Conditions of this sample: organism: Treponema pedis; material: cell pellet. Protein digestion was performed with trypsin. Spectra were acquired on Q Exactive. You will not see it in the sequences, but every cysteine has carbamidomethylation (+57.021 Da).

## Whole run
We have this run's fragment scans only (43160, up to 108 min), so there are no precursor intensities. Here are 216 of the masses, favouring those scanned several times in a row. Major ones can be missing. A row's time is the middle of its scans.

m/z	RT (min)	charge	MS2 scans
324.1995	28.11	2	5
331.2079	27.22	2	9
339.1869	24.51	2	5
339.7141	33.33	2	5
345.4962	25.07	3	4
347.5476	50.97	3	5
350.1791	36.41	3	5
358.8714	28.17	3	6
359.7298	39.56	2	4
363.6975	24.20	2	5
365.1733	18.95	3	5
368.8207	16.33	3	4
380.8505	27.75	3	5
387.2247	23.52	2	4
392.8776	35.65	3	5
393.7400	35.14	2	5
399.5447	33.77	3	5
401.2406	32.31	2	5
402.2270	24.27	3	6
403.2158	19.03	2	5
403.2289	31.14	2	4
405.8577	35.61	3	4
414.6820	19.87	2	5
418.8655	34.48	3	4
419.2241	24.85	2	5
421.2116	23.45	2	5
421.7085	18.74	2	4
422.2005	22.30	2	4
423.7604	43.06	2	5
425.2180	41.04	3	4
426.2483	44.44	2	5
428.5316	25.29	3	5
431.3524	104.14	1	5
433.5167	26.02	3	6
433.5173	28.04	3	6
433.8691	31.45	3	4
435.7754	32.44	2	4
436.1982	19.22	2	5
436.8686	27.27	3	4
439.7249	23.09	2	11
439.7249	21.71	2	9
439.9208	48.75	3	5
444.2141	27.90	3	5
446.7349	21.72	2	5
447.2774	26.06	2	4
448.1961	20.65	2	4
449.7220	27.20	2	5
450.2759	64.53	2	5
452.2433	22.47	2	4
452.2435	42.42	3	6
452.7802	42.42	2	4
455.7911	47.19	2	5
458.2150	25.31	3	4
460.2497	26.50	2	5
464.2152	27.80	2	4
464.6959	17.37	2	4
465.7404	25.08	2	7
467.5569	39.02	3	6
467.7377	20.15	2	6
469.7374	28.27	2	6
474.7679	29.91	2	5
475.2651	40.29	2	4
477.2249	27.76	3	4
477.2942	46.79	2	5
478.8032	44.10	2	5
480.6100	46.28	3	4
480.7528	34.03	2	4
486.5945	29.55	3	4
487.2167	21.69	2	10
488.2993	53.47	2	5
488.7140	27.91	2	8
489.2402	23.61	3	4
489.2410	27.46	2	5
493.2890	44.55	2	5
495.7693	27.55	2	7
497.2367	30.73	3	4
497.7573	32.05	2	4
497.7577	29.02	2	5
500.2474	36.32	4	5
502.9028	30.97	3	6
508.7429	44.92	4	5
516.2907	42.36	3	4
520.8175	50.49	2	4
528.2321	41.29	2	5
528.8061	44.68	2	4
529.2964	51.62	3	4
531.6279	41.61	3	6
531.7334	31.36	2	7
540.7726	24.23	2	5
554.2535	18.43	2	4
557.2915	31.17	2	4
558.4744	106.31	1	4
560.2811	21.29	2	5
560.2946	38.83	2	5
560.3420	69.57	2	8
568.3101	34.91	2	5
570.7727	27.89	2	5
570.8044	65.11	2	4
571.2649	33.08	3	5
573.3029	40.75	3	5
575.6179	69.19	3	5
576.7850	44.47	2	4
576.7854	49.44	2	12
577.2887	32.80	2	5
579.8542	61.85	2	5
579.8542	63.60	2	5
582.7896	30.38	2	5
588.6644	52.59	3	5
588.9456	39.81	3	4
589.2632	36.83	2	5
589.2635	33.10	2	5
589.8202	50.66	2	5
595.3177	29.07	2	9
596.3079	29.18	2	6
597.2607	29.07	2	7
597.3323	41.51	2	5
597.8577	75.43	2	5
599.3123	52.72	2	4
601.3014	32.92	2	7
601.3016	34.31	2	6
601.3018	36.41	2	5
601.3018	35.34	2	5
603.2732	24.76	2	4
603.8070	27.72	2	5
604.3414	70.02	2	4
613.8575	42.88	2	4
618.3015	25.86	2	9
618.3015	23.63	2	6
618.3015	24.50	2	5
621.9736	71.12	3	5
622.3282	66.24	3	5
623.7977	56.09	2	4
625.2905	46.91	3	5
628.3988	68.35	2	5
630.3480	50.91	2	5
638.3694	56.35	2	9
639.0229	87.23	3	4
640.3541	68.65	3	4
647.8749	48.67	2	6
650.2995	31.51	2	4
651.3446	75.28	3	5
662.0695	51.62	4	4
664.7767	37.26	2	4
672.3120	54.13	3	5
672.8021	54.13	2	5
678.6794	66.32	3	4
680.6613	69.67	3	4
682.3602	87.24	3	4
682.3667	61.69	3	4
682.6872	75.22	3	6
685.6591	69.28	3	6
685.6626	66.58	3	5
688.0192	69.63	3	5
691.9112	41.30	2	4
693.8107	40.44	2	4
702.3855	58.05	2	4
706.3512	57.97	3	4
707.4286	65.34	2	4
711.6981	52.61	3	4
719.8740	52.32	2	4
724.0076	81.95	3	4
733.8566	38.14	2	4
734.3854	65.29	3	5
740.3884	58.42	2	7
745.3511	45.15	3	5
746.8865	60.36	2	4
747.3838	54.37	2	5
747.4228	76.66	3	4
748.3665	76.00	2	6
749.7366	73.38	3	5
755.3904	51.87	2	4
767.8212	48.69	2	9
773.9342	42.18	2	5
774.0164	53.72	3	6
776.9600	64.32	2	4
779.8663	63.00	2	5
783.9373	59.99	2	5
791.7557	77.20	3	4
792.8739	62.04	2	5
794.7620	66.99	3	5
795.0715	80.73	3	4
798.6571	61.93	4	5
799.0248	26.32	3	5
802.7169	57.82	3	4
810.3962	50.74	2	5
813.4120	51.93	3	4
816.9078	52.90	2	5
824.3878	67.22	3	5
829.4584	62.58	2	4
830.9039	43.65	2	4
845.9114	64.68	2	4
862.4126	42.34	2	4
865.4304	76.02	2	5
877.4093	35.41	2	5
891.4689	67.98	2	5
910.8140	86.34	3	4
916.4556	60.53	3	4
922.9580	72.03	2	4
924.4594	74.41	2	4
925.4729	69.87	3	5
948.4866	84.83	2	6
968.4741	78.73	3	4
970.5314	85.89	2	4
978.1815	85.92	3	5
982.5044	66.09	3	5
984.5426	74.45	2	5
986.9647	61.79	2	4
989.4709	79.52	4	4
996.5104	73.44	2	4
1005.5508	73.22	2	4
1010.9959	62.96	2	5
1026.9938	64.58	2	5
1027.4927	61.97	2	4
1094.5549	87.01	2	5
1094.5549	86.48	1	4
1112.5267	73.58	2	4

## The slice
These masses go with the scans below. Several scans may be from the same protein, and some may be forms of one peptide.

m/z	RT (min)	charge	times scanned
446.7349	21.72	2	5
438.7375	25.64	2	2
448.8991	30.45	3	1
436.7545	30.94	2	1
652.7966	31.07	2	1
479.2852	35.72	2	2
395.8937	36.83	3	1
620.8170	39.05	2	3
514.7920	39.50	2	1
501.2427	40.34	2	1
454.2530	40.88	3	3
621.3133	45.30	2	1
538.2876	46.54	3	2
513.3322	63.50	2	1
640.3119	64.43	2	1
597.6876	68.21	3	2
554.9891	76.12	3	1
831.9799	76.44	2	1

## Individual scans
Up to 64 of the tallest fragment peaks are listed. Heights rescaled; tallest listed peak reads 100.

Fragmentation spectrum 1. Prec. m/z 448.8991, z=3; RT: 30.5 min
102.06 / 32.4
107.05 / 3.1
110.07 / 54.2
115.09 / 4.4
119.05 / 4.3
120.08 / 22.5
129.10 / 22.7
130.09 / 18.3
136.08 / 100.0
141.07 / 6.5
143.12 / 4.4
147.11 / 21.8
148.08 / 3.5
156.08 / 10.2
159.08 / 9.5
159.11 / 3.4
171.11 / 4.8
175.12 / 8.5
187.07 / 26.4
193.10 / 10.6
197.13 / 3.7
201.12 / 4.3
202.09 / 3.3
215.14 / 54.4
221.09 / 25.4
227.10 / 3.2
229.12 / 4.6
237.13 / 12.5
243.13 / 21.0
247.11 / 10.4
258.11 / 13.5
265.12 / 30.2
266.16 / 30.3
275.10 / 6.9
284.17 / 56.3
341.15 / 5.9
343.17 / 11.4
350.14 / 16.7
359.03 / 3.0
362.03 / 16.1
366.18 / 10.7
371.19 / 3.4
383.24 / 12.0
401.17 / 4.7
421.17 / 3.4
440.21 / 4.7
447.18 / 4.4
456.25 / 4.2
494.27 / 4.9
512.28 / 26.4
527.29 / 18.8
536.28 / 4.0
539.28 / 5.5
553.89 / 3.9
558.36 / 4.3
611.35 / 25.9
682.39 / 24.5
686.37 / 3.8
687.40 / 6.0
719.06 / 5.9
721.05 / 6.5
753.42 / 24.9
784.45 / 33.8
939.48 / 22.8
Top hit: LEYGEAAVEVHK, 0.99
From: Adenine phosphoribosyltransferase (apt, S6A8R2, Treponema pedis)
Interpreted peaks:
E immonium	102.06
H immonium	110.07
y1-18	129.10
y1-17	130.09
Y immonium	136.08
internal AV-28	143.12
y1	147.11
internal GE-28	159.08
internal AV	171.11
internal GE	187.07
internal YG-28	193.10
internal VE-28	201.12
a2	215.14
internal YG	221.09
internal VE	229.12
internal VH	237.13
b2	243.13
internal GEA	258.11
y2-18	266.16
y2	284.17
internal EYG	350.14
internal EVH	366.18
internal EAAV	371.19
y3	383.24
internal YGEA	421.17
y4-18	494.27
y4	512.28
y5	611.35
y6	682.39
y7	753.42
y9	939.48

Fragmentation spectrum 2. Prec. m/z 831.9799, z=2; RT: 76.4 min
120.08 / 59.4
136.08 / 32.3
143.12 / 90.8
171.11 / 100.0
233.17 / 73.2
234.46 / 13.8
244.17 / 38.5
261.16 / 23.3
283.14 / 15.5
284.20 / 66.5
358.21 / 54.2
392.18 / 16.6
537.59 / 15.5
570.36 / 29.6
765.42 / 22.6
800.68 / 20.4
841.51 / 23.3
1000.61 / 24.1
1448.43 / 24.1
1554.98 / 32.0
Top hit: GILFYDITGILVNPK, 0.90
From: Adenine phosphoribosyltransferase (apt, S6A8R2, Treponema pedis)
Interpreted peaks:
F immonium	120.08
Y immonium	136.08
a2	143.12
b2	171.11
internal LF-28	233.17
y2	244.17
internal LF	261.16
b3	284.20
y3	358.21
internal YDI	392.18
y5	570.36
y8	841.51

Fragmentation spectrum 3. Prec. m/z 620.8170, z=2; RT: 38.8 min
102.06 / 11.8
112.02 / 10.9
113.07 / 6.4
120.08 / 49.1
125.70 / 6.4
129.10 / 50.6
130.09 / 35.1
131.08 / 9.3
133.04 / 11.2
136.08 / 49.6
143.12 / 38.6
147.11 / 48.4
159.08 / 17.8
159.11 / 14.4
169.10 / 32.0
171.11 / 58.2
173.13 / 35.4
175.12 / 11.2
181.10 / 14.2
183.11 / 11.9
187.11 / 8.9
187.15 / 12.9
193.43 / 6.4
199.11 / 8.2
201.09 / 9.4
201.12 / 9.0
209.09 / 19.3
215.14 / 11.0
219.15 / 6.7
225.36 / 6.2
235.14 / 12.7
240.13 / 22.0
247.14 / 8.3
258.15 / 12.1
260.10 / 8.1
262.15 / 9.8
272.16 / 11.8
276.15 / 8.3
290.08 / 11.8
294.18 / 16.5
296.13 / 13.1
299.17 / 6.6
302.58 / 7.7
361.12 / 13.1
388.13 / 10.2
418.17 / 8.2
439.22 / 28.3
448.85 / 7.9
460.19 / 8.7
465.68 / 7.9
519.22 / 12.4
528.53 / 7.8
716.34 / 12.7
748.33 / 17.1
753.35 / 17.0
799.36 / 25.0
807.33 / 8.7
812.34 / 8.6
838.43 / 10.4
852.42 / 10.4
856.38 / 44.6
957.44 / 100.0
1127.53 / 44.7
Top hit: IGITGSCLYEK, 0.99
From: gamma-glutamyl-gamma-aminobutyrate hydrolase (TPE_1543, S6A055, Treponema pedis)
Interpreted peaks:
E immonium	102.06
y1-18	129.10
y1-17	130.09
internal TG-28	131.08
C(cam) immonium	133.04
Y immonium	136.08
a2	143.12
y1	147.11
internal TG	159.08
b2	171.11
internal IT-28	187.15
internal IT	215.14
y2-18	258.15
internal GIT	272.16
y2	276.15
internal GSCL	418.17
y3	439.22
y6	799.36
y7	856.38
y8	957.44
y10	1127.53

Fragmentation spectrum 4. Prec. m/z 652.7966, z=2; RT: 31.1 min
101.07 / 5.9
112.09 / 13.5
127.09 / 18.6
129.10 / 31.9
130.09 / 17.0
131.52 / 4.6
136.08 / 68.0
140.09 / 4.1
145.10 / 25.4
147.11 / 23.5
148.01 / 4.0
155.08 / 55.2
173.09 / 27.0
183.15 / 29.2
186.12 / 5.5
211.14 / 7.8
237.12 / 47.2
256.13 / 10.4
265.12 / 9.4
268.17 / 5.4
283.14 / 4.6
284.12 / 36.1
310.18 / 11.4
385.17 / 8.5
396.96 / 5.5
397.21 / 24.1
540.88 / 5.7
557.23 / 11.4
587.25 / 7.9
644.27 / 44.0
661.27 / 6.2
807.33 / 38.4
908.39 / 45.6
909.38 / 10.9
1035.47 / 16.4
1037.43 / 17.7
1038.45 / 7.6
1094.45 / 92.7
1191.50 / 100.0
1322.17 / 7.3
Top hit: LPGETYSCSYK, 0.99
From: Adenine phosphoribosyltransferase (apt, S6A8R2, Treponema pedis)
Interpreted peaks:
internal PG-28	127.09
y1-18	129.10
y1-17	130.09
Y immonium	136.08
y1	147.11
internal PG	155.08
a2	183.15
b2	211.14
internal TY-28	237.12
internal TY	265.12
b3	268.17
internal PGE	284.12
y2	310.18
b4	397.21
y4	557.23
y10-18^2	587.25
y5	644.27
y6	807.33
b8	908.39
y8	1037.43
y9	1094.45
y10	1191.50

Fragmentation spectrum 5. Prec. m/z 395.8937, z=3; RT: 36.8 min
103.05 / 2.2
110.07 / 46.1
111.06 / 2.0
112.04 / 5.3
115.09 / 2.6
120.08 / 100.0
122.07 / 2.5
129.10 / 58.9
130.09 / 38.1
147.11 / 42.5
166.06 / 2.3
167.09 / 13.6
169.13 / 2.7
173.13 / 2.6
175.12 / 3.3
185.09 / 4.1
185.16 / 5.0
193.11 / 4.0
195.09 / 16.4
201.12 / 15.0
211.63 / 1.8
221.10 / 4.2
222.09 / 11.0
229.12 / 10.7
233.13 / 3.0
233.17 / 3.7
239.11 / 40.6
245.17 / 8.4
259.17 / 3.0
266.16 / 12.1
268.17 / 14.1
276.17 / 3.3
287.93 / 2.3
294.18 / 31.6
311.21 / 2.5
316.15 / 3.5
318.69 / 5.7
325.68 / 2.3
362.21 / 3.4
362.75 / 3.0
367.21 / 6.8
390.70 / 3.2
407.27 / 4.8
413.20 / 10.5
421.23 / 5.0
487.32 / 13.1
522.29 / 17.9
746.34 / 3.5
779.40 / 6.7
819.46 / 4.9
Top hit: THKPSLDLFK, 0.99
From: gamma-glutamyl-gamma-aminobutyrate hydrolase (TPE_1543, S6A055, Treponema pedis)
Interpreted peaks:
H immonium	110.07
b2-18^2	111.06
F immonium	120.08
y1-18	129.10
y1-17	130.09
y1	147.11
internal SL-28	173.13
internal PS	185.09
internal SL	201.12
b2-18	221.10
internal LD	229.12
b2	239.11
internal HK	266.16
y2-18	276.17
y2	294.18
internal SLD	316.15
y9^3	362.21
b3	367.21
y3	407.27
internal PSLD	413.20
y4	522.29
b7	779.40
y7	819.46

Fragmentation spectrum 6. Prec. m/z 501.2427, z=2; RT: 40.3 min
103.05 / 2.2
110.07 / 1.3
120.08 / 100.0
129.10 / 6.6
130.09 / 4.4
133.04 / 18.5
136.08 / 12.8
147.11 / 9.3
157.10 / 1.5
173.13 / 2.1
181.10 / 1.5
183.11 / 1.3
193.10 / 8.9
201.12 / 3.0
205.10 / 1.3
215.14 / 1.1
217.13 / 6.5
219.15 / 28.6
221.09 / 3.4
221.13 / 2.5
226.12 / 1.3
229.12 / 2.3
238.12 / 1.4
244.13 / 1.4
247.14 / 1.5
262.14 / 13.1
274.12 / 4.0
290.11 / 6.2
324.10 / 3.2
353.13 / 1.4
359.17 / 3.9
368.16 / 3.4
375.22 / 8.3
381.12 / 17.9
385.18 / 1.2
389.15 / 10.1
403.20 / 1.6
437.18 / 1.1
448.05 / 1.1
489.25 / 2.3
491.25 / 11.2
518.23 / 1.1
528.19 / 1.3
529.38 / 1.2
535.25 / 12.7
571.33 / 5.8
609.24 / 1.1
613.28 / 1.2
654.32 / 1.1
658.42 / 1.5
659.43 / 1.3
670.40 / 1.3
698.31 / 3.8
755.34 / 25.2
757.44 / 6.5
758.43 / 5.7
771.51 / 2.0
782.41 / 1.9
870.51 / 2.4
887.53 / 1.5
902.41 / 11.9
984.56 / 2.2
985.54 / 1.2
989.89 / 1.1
Top hit: VFGYCLDK, 0.99
From: Adenine phosphoribosyltransferase (apt, S6A8R2, Treponema pedis)
Interpreted peaks:
F immonium	120.08
y1-18	129.10
y1-17	130.09
C(cam) immonium	133.04
Y immonium	136.08
y1	147.11
internal GY-28	193.10
internal LD-28	201.12
internal FG	205.10
a2	219.15
internal GY	221.09
internal LD	229.12
y2-18	244.13
b2	247.14
y2	262.14
internal CL	274.12
internal YC	324.10
internal FGY	368.16
y3	375.22
internal GYC	381.12
internal CLD	389.15
y4-17	518.23
internal FGYC	528.19
y4	535.25
y6	755.34
y7	902.41
Another precursor seems to contribute: VGDPFNLSVGNRPK (3+, m/z 500.60): b2 157.10, y5 571.33, y6 670.40, y8 870.51, y9 984.56

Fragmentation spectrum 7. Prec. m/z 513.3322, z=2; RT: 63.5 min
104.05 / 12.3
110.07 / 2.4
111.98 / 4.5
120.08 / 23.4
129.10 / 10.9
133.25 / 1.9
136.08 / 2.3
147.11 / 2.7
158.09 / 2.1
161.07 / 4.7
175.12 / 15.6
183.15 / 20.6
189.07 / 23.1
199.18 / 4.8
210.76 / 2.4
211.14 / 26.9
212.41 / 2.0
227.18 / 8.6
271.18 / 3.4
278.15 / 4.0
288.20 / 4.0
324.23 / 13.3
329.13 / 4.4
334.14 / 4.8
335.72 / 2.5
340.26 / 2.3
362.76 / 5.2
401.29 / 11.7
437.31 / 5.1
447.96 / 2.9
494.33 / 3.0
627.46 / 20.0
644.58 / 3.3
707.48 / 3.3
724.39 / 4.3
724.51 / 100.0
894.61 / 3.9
Top hit: MGIPLILIR, 0.99
From: Adenine phosphoribosyltransferase (apt, S6A8R2, Treponema pedis)
Interpreted peaks:
M immonium	104.05
y1-17	158.09
a2	161.07
y1	175.12
internal IP-28	183.15
b2	189.07
internal LI-28	199.18
internal IP	211.14
internal LI	227.18
y2-17	271.18
y2	288.20
internal IPL	324.23
y6^2	362.76
y3	401.29
internal IPLI	437.31
y5	627.46
y6-17	707.48
y6	724.51
y8	894.61

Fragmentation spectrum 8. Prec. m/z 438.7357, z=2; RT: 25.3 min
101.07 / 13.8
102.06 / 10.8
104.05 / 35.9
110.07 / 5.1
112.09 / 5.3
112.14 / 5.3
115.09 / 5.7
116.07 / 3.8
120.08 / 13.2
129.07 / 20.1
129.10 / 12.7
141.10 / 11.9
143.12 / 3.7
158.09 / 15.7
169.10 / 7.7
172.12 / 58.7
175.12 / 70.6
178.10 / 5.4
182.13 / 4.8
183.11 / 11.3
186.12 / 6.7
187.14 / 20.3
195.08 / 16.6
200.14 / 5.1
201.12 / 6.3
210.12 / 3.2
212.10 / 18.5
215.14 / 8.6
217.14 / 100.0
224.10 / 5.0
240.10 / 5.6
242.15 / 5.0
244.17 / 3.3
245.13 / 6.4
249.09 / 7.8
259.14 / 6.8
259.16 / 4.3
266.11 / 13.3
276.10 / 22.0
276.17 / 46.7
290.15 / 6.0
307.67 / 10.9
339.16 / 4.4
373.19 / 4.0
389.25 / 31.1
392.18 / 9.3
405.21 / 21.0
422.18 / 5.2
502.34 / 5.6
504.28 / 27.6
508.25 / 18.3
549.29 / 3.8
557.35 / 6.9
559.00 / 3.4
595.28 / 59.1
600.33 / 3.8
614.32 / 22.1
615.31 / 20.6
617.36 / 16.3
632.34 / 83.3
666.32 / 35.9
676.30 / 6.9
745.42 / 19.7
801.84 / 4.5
Top hit: MIQVETR, 0.99
From: Large ribosomal subunit protein uL14 (rplN, S6A566, Treponema pedis)
Interpreted peaks:
Q immonium	101.07
E immonium	102.06
M immonium	104.05
R-17 immonium	112.09
y1-17	158.09
y1	175.12
a2	217.14
internal IQ	242.15
b2	245.13
y2-17	259.14
y2	276.17
y5-18^2	307.67
b3	373.19
y3	405.21
y4	504.28
y5-18	614.32
y5-17	615.31
y5	632.34
y6	745.42

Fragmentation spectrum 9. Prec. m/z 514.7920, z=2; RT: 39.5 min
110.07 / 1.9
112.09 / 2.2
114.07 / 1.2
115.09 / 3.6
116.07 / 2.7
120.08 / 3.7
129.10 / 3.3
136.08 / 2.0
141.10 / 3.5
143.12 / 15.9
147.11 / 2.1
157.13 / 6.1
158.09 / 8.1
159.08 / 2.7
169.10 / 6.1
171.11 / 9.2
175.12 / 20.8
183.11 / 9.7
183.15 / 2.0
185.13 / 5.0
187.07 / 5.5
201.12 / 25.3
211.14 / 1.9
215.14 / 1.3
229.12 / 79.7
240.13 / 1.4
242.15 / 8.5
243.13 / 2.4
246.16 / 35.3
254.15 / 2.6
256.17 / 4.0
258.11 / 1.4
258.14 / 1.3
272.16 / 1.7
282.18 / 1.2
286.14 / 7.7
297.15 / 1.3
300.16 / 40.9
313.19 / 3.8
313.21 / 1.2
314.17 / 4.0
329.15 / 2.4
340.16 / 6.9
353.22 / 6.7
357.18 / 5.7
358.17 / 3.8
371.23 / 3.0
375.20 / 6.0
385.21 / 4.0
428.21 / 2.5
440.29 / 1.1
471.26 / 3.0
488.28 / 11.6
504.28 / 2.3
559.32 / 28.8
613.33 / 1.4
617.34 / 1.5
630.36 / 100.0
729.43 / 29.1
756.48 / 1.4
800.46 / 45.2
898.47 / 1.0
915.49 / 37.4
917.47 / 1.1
Top hit: IDAVAAIEAR, 0.99
From: Adenine phosphoribosyltransferase (apt, S6A8R2, Treponema pedis)
Interpreted peaks:
R-17 immonium	112.09
internal AV-28	143.12
internal AI-28	157.13
y1-17	158.09
internal DA-28	159.08
internal AV	171.11
y1	175.12
internal AI	185.13
internal DA	187.07
a2	201.12
internal IE-28	215.14
b2	229.12
internal AVA	242.15
internal IE	243.13
y2	246.16
internal AAI	256.17
a3	272.16
internal DAV	286.14
b3	300.16
internal AVAA	313.19
internal AIE	314.17
internal DAVA	357.18
y3-17	358.17
y3	375.20
internal AAIE	385.21
y4-17	471.26
y4	488.28
y5	559.32
y6-17	613.33
y6	630.36
y7	729.43
y8	800.46
y9	915.49

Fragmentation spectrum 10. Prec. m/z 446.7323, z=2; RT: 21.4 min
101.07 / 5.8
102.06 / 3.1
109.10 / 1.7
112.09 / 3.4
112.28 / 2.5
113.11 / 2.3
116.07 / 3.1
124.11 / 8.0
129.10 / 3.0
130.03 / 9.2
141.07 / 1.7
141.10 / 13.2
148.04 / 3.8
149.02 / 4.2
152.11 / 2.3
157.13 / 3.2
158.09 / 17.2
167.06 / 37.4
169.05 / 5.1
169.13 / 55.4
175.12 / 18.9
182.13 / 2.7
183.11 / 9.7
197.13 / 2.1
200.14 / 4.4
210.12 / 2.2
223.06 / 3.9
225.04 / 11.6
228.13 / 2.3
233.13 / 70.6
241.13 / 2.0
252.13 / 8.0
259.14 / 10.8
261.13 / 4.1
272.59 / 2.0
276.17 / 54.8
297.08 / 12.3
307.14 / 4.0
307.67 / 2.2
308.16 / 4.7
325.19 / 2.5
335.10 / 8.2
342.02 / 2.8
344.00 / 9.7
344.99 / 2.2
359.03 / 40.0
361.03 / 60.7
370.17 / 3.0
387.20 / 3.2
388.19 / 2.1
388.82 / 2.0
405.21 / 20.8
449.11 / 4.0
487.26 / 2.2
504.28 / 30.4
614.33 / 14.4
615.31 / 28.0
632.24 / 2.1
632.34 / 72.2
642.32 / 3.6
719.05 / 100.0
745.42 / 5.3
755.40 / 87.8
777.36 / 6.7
Compared with scan 8, this peptide measures about 15.99 Da heavier. Recurring here: scan 8's y1, y2, y3, y4, y5 and y6. Shifted by that mass: scan 8's b2 to 261.13.
Top hit: M(+15.99)IQVETR, 0.99
From: Large ribosomal subunit protein uL14 (rplN, S6A566, Treponema pedis)
Interpreted peaks:
Q immonium	101.07
E immonium	102.06
R-17 immonium	112.09
y1-17	158.09
y1	175.12
b2-64	197.13
a2	233.13
y2-17	259.14
b2	261.13
y2	276.17
y5-18^2	307.67
y5-17^2	308.16
b3-64	325.19
y3-18	387.20
y3-17	388.19
y3	405.21
y4	504.28
y5-18	614.33
y5-17	615.31
y5	632.34
y6	745.42

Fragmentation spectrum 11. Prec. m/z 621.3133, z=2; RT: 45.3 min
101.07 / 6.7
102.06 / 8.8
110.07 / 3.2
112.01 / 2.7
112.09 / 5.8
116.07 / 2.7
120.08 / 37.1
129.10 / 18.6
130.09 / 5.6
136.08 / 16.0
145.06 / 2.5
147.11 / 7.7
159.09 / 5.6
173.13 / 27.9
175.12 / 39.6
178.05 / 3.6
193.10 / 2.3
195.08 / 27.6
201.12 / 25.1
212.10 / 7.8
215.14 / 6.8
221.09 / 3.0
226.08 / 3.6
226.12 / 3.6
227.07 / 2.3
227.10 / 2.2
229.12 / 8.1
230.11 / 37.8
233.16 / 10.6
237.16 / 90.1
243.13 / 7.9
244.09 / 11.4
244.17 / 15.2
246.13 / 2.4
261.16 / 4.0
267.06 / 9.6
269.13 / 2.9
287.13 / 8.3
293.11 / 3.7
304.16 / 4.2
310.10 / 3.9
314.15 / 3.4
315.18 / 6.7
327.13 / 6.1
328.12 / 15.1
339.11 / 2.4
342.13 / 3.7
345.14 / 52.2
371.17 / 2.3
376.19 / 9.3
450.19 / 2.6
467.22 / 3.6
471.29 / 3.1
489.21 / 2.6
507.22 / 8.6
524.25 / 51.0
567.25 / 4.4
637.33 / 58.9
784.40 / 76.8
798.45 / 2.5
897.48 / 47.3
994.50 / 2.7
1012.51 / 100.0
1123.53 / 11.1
Top hit: TQDLFIGYER, 0.99
From: gamma-glutamyl-gamma-aminobutyrate hydrolase (TPE_1543, S6A055, Treponema pedis)
Interpreted peaks:
Q immonium	101.07
E immonium	102.06
R-17 immonium	112.09
F immonium	120.08
Y immonium	136.08
y1	175.12
internal GY-28	193.10
internal DL-28	201.12
b2-18	212.10
internal GY	221.09
internal DL	229.12
b2	230.11
internal LF-28	233.16
internal QD	244.09
internal LF	261.16
y2-17	287.13
internal YE	293.11
y2	304.16
b3-18	327.13
b3-17	328.12
b3	345.14
internal DLF	376.19
y3-17	450.19
y3	467.22
y4-17	507.22
y4	524.25
y5	637.33
y6	784.40
y7	897.48
y8-18	994.50
y8	1012.51

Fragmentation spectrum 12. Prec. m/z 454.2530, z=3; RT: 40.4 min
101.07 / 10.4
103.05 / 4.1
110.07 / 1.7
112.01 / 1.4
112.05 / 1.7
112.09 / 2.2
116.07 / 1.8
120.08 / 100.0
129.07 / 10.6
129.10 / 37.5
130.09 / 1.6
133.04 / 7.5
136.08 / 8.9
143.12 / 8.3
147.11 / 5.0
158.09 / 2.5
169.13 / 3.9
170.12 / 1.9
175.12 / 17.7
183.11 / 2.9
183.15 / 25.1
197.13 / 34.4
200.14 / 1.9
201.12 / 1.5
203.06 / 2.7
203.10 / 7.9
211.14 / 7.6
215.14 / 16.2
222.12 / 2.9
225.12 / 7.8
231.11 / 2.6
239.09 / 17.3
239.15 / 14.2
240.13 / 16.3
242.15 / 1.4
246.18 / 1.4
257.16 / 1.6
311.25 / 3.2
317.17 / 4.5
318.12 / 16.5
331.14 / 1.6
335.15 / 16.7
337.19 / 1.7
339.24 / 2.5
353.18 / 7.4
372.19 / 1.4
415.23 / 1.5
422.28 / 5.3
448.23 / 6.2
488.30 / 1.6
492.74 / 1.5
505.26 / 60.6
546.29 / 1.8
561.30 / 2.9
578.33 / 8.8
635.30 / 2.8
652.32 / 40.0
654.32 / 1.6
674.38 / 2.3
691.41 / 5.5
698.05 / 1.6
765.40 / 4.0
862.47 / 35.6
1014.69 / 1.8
Top hit: EIQKPIFGICR, 0.99
From: gamma-glutamyl-gamma-aminobutyrate hydrolase (TPE_1543, S6A055, Treponema pedis)
Interpreted peaks:
Q immonium	101.07
R-17 immonium	112.09
F immonium	120.08
C(cam) immonium	133.04
y1-17	158.09
y1	175.12
internal PI-28	183.15
internal PI	211.14
a2	215.14
b2-18	225.12
internal IQ	242.15
internal QK	257.16
y2-17	318.12
internal GIC	331.14
y2	335.15
internal KPI	339.24
b3-18	353.18
internal PIFG	415.23
y3	448.23
y4	505.26
b5-18	578.33
y5-17	635.30
y5	652.32
b6-18	691.41
y6	765.40
y7	862.47

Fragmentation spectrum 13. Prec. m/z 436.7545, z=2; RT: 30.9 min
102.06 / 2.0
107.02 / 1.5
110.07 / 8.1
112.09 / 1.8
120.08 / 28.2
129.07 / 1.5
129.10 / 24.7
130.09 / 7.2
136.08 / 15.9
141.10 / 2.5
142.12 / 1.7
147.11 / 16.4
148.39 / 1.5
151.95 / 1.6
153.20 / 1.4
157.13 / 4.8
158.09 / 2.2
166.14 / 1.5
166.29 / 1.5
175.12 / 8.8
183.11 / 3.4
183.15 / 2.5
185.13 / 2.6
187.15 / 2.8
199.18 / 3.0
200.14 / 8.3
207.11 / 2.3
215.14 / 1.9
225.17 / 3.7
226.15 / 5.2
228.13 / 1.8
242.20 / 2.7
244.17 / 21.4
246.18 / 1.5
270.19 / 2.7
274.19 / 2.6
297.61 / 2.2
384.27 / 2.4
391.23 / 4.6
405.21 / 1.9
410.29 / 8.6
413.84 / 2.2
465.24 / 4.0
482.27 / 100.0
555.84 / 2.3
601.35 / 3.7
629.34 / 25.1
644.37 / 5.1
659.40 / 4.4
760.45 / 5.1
Top hit: RIPDFPK, 0.95
From: Adenine phosphoribosyltransferase (apt, S6A8R2, Treponema pedis)
Interpreted peaks:
R-17 immonium	112.09
F immonium	120.08
y1-18	129.10
y1-17	130.09
y1	147.11
y2-18	226.15
a2	242.20
y2	244.17
b2	270.19
y3	391.23
b4-17	465.24
b4	482.27
a5	601.35
b5	629.34

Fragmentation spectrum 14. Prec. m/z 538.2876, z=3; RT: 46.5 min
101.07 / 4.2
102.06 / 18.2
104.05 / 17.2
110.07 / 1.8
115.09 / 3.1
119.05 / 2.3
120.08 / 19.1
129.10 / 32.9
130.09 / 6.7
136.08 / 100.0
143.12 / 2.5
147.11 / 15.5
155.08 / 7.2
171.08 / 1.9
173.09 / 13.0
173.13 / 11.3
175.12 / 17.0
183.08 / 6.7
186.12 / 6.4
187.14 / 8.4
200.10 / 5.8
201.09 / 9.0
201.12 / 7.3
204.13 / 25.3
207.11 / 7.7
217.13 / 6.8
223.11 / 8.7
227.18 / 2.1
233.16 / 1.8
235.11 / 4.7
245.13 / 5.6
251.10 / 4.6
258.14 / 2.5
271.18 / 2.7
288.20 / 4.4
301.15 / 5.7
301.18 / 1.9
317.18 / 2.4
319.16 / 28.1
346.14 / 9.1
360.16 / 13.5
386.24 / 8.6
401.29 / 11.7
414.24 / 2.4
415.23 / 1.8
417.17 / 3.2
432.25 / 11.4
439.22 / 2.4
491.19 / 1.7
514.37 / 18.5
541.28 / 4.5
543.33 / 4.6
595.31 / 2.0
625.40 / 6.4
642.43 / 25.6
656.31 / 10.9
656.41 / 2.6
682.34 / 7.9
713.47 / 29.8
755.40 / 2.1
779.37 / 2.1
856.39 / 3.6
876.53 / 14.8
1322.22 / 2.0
Relative to scan 3, this peptide measures about 372.22 Da heavier. Shared peaks include that scan's y1, y3 and y7. Moved by the same mass: that scan's b2 to 543.33 (b5 here).
Top hit: KPFIGITGSCLYEK, 0.75
From: gamma-glutamyl-gamma-aminobutyrate hydrolase (TPE_1543, S6A055, Treponema pedis), if the peptide is right
Interpreted peaks:
E immonium	102.06
F immonium	120.08
y1-18	129.10
y1-17	130.09
Y immonium	136.08
y1	147.11
y2-18	258.14
internal PFIG	415.23
y3	439.22
b5	543.33
b6	656.41
y7	856.39
Another precursor seems to contribute: EAYAQILLR (2+, m/z 538.81): y1 175.12, b2 201.09, y2 288.20, y3 401.29, y4 514.37, y5 642.43, y6 713.47, y7 876.53

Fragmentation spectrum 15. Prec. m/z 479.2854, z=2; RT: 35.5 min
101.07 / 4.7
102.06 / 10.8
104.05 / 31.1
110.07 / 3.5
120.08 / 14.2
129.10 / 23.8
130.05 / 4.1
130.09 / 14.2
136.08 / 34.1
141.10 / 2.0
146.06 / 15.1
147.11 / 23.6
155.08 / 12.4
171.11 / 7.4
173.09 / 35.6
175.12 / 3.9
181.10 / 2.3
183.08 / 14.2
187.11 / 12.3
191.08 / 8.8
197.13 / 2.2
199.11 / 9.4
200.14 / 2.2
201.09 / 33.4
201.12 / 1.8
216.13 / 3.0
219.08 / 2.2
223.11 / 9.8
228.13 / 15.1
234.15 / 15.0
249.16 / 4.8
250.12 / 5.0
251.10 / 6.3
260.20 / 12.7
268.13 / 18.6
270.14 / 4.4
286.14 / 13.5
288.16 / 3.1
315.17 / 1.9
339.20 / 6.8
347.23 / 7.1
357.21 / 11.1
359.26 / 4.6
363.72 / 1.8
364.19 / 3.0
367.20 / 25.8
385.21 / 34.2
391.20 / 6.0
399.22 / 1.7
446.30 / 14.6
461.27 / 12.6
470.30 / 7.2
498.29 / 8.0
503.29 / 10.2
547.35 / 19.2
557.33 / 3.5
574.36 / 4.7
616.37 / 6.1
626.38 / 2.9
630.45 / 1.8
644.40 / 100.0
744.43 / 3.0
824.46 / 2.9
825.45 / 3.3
Top hit: EALPTSVIK, 0.99
From: Large ribosomal subunit protein uL14 (rplN, S6A566, Treponema pedis)
Interpreted peaks:
a1	102.06
y1-18	129.10
y1-17	130.09
y1	147.11
a2	173.09
b2-18	183.08
b2	201.09
y2	260.20
internal PTS-18	268.13
internal TSV-18	270.14
internal PTS	286.14
internal TSV	288.16
y3	359.26
internal PTSV	385.21
internal LPTS	399.22
y4	446.30
internal PTSVI	498.29
y5	547.35
y6	644.40

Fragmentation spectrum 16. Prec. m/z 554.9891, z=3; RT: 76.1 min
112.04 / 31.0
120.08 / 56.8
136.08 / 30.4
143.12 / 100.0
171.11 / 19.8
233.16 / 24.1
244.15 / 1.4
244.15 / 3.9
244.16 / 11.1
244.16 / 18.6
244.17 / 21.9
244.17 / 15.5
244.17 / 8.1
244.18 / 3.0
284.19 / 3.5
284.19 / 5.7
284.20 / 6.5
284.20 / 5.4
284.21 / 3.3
The same neutral mass as scan 2, at another charge and at about the same time. The peaks in common include that scan's b2, b3 and y2.
Top hit: GILFYDITGILVNPK, 0.60
From: Adenine phosphoribosyltransferase (apt, S6A8R2, Treponema pedis), if the peptide is right
Interpreted peaks:
F immonium	120.08
Y immonium	136.08
a2	143.12
b2	171.11
y2	244.17
b3	284.19

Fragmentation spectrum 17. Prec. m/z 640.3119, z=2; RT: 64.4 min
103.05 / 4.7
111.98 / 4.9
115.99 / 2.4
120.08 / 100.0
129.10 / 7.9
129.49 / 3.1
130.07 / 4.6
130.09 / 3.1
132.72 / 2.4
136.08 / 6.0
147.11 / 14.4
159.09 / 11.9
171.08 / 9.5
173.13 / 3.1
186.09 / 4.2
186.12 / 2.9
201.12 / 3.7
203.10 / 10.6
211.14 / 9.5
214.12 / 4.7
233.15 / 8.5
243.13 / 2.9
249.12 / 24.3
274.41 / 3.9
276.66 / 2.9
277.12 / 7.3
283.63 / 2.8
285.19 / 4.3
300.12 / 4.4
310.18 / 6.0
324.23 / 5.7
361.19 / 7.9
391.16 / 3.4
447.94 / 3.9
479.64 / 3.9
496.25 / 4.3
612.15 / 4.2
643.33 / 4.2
Top hit: FENVFFWYK, 0.99
From: ABC transporter ATP-binding protein/permease (TPE_1028, S6A8B2, Treponema pedis)
Interpreted peaks:
F immonium	120.08
y1-18	129.10
y1-17	130.09
Y immonium	136.08
y1	147.11
W immonium	159.09
internal NV-28	186.12
internal NV	214.12
a2	249.12
b2	277.12
y2	310.18
internal NVF	361.19
b3	391.16
y4	643.33

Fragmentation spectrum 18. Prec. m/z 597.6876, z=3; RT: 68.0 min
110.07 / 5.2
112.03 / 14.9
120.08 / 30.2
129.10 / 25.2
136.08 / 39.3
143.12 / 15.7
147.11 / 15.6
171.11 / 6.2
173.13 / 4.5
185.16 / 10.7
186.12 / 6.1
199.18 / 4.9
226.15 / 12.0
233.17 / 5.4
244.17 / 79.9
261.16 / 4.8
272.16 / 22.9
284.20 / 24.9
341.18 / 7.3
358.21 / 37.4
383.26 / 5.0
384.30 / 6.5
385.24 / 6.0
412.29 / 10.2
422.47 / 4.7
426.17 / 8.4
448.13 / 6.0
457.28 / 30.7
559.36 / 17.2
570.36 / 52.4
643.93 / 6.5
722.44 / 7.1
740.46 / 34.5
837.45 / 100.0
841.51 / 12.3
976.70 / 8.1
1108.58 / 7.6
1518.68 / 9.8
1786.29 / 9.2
Compared with scan 2, this peptide measures about 128.10 Da heavier. Shared peaks include that scan's y2, y3, y5 and y8. Moved by the same mass: scan 2's b3 to 412.29 (b4 here).
Top hit: KGILFYDITGILVNPK, 0.99
From: Adenine phosphoribosyltransferase (apt, S6A8R2, Treponema pedis)
Interpreted peaks:
F immonium	120.08
y1-18	129.10
Y immonium	136.08
internal GI-28	143.12
y1	147.11
internal GI	171.11
b2	186.12
y2-18	226.15
internal LF-28	233.17
y2	244.17
internal LF	261.16
internal ITG	272.16
internal GIL	284.20
y3-17	341.18
y3	358.21
internal GILV	383.26
a4	384.30
internal ITGI	385.24
b4	412.29
internal FYD	426.17
y4	457.28
b5	559.36
y5	570.36
y7	740.46
b7	837.45
y8	841.51

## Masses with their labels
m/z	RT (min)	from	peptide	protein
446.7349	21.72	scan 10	M(+15.99)IQVETR	rplN
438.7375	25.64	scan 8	MIQVETR	rplN
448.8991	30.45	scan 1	LEYGEAAVEVHK	apt
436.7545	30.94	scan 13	RIPDFPK	apt
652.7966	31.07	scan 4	LPGETYSCSYK	apt
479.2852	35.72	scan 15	EALPTSVIK	rplN
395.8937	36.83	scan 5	THKPSLDLFK	gamma-glutamyl-gamma-aminobutyrate hydrolase (S6A055)
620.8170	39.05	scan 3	IGITGSCLYEK	gamma-glutamyl-gamma-aminobutyrate hydrolase (S6A055)
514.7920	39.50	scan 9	IDAVAAIEAR	apt
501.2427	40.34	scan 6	VFGYCLDK	apt
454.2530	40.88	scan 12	EIQKPIFGICR	gamma-glutamyl-gamma-aminobutyrate hydrolase (S6A055)
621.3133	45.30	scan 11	TQDLFIGYER	gamma-glutamyl-gamma-aminobutyrate hydrolase (S6A055)
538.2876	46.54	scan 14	KPFIGITGSCLYEK (uncertain)	gamma-glutamyl-gamma-aminobutyrate hydrolase (S6A055), if the peptide is right
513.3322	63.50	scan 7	MGIPLILIR	apt
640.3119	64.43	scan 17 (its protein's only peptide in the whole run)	FENVFFWYK	ABC transporter ATP-binding protein/permease (S6A8B2) (rests on one peptide)
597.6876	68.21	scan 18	KGILFYDITGILVNPK	apt
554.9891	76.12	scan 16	GILFYDITGILVNPK (uncertain)	apt, if the peptide is right
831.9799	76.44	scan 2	GILFYDITGILVNPK	apt

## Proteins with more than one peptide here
- Scans 1, 2, 4, 6, 7, 9, 13 and 18: 8 peptides of Adenine phosphoribosyltransferase (apt, S6A8R2, Treponema pedis). These scans cover residues 12-42, 52-61, 73-81 and 86-108 of its 176 residues. Scan 16 may belong here too.
- Scans 3, 5, 11 and 12: 4 peptides of gamma-glutamyl-gamma-aminobutyrate hydrolase (TPE_1543, S6A055, Treponema pedis). These scans cover residues 6-26, 107-117 and 226-235 of its 242 residues. Scan 14 may belong here too.
- Scans 8, 10 and 15: 2 peptides of Large ribosomal subunit protein uL14 (rplN, S6A566, Treponema pedis). These scans cover residues 1-7 and 45-53 of its 122 residues.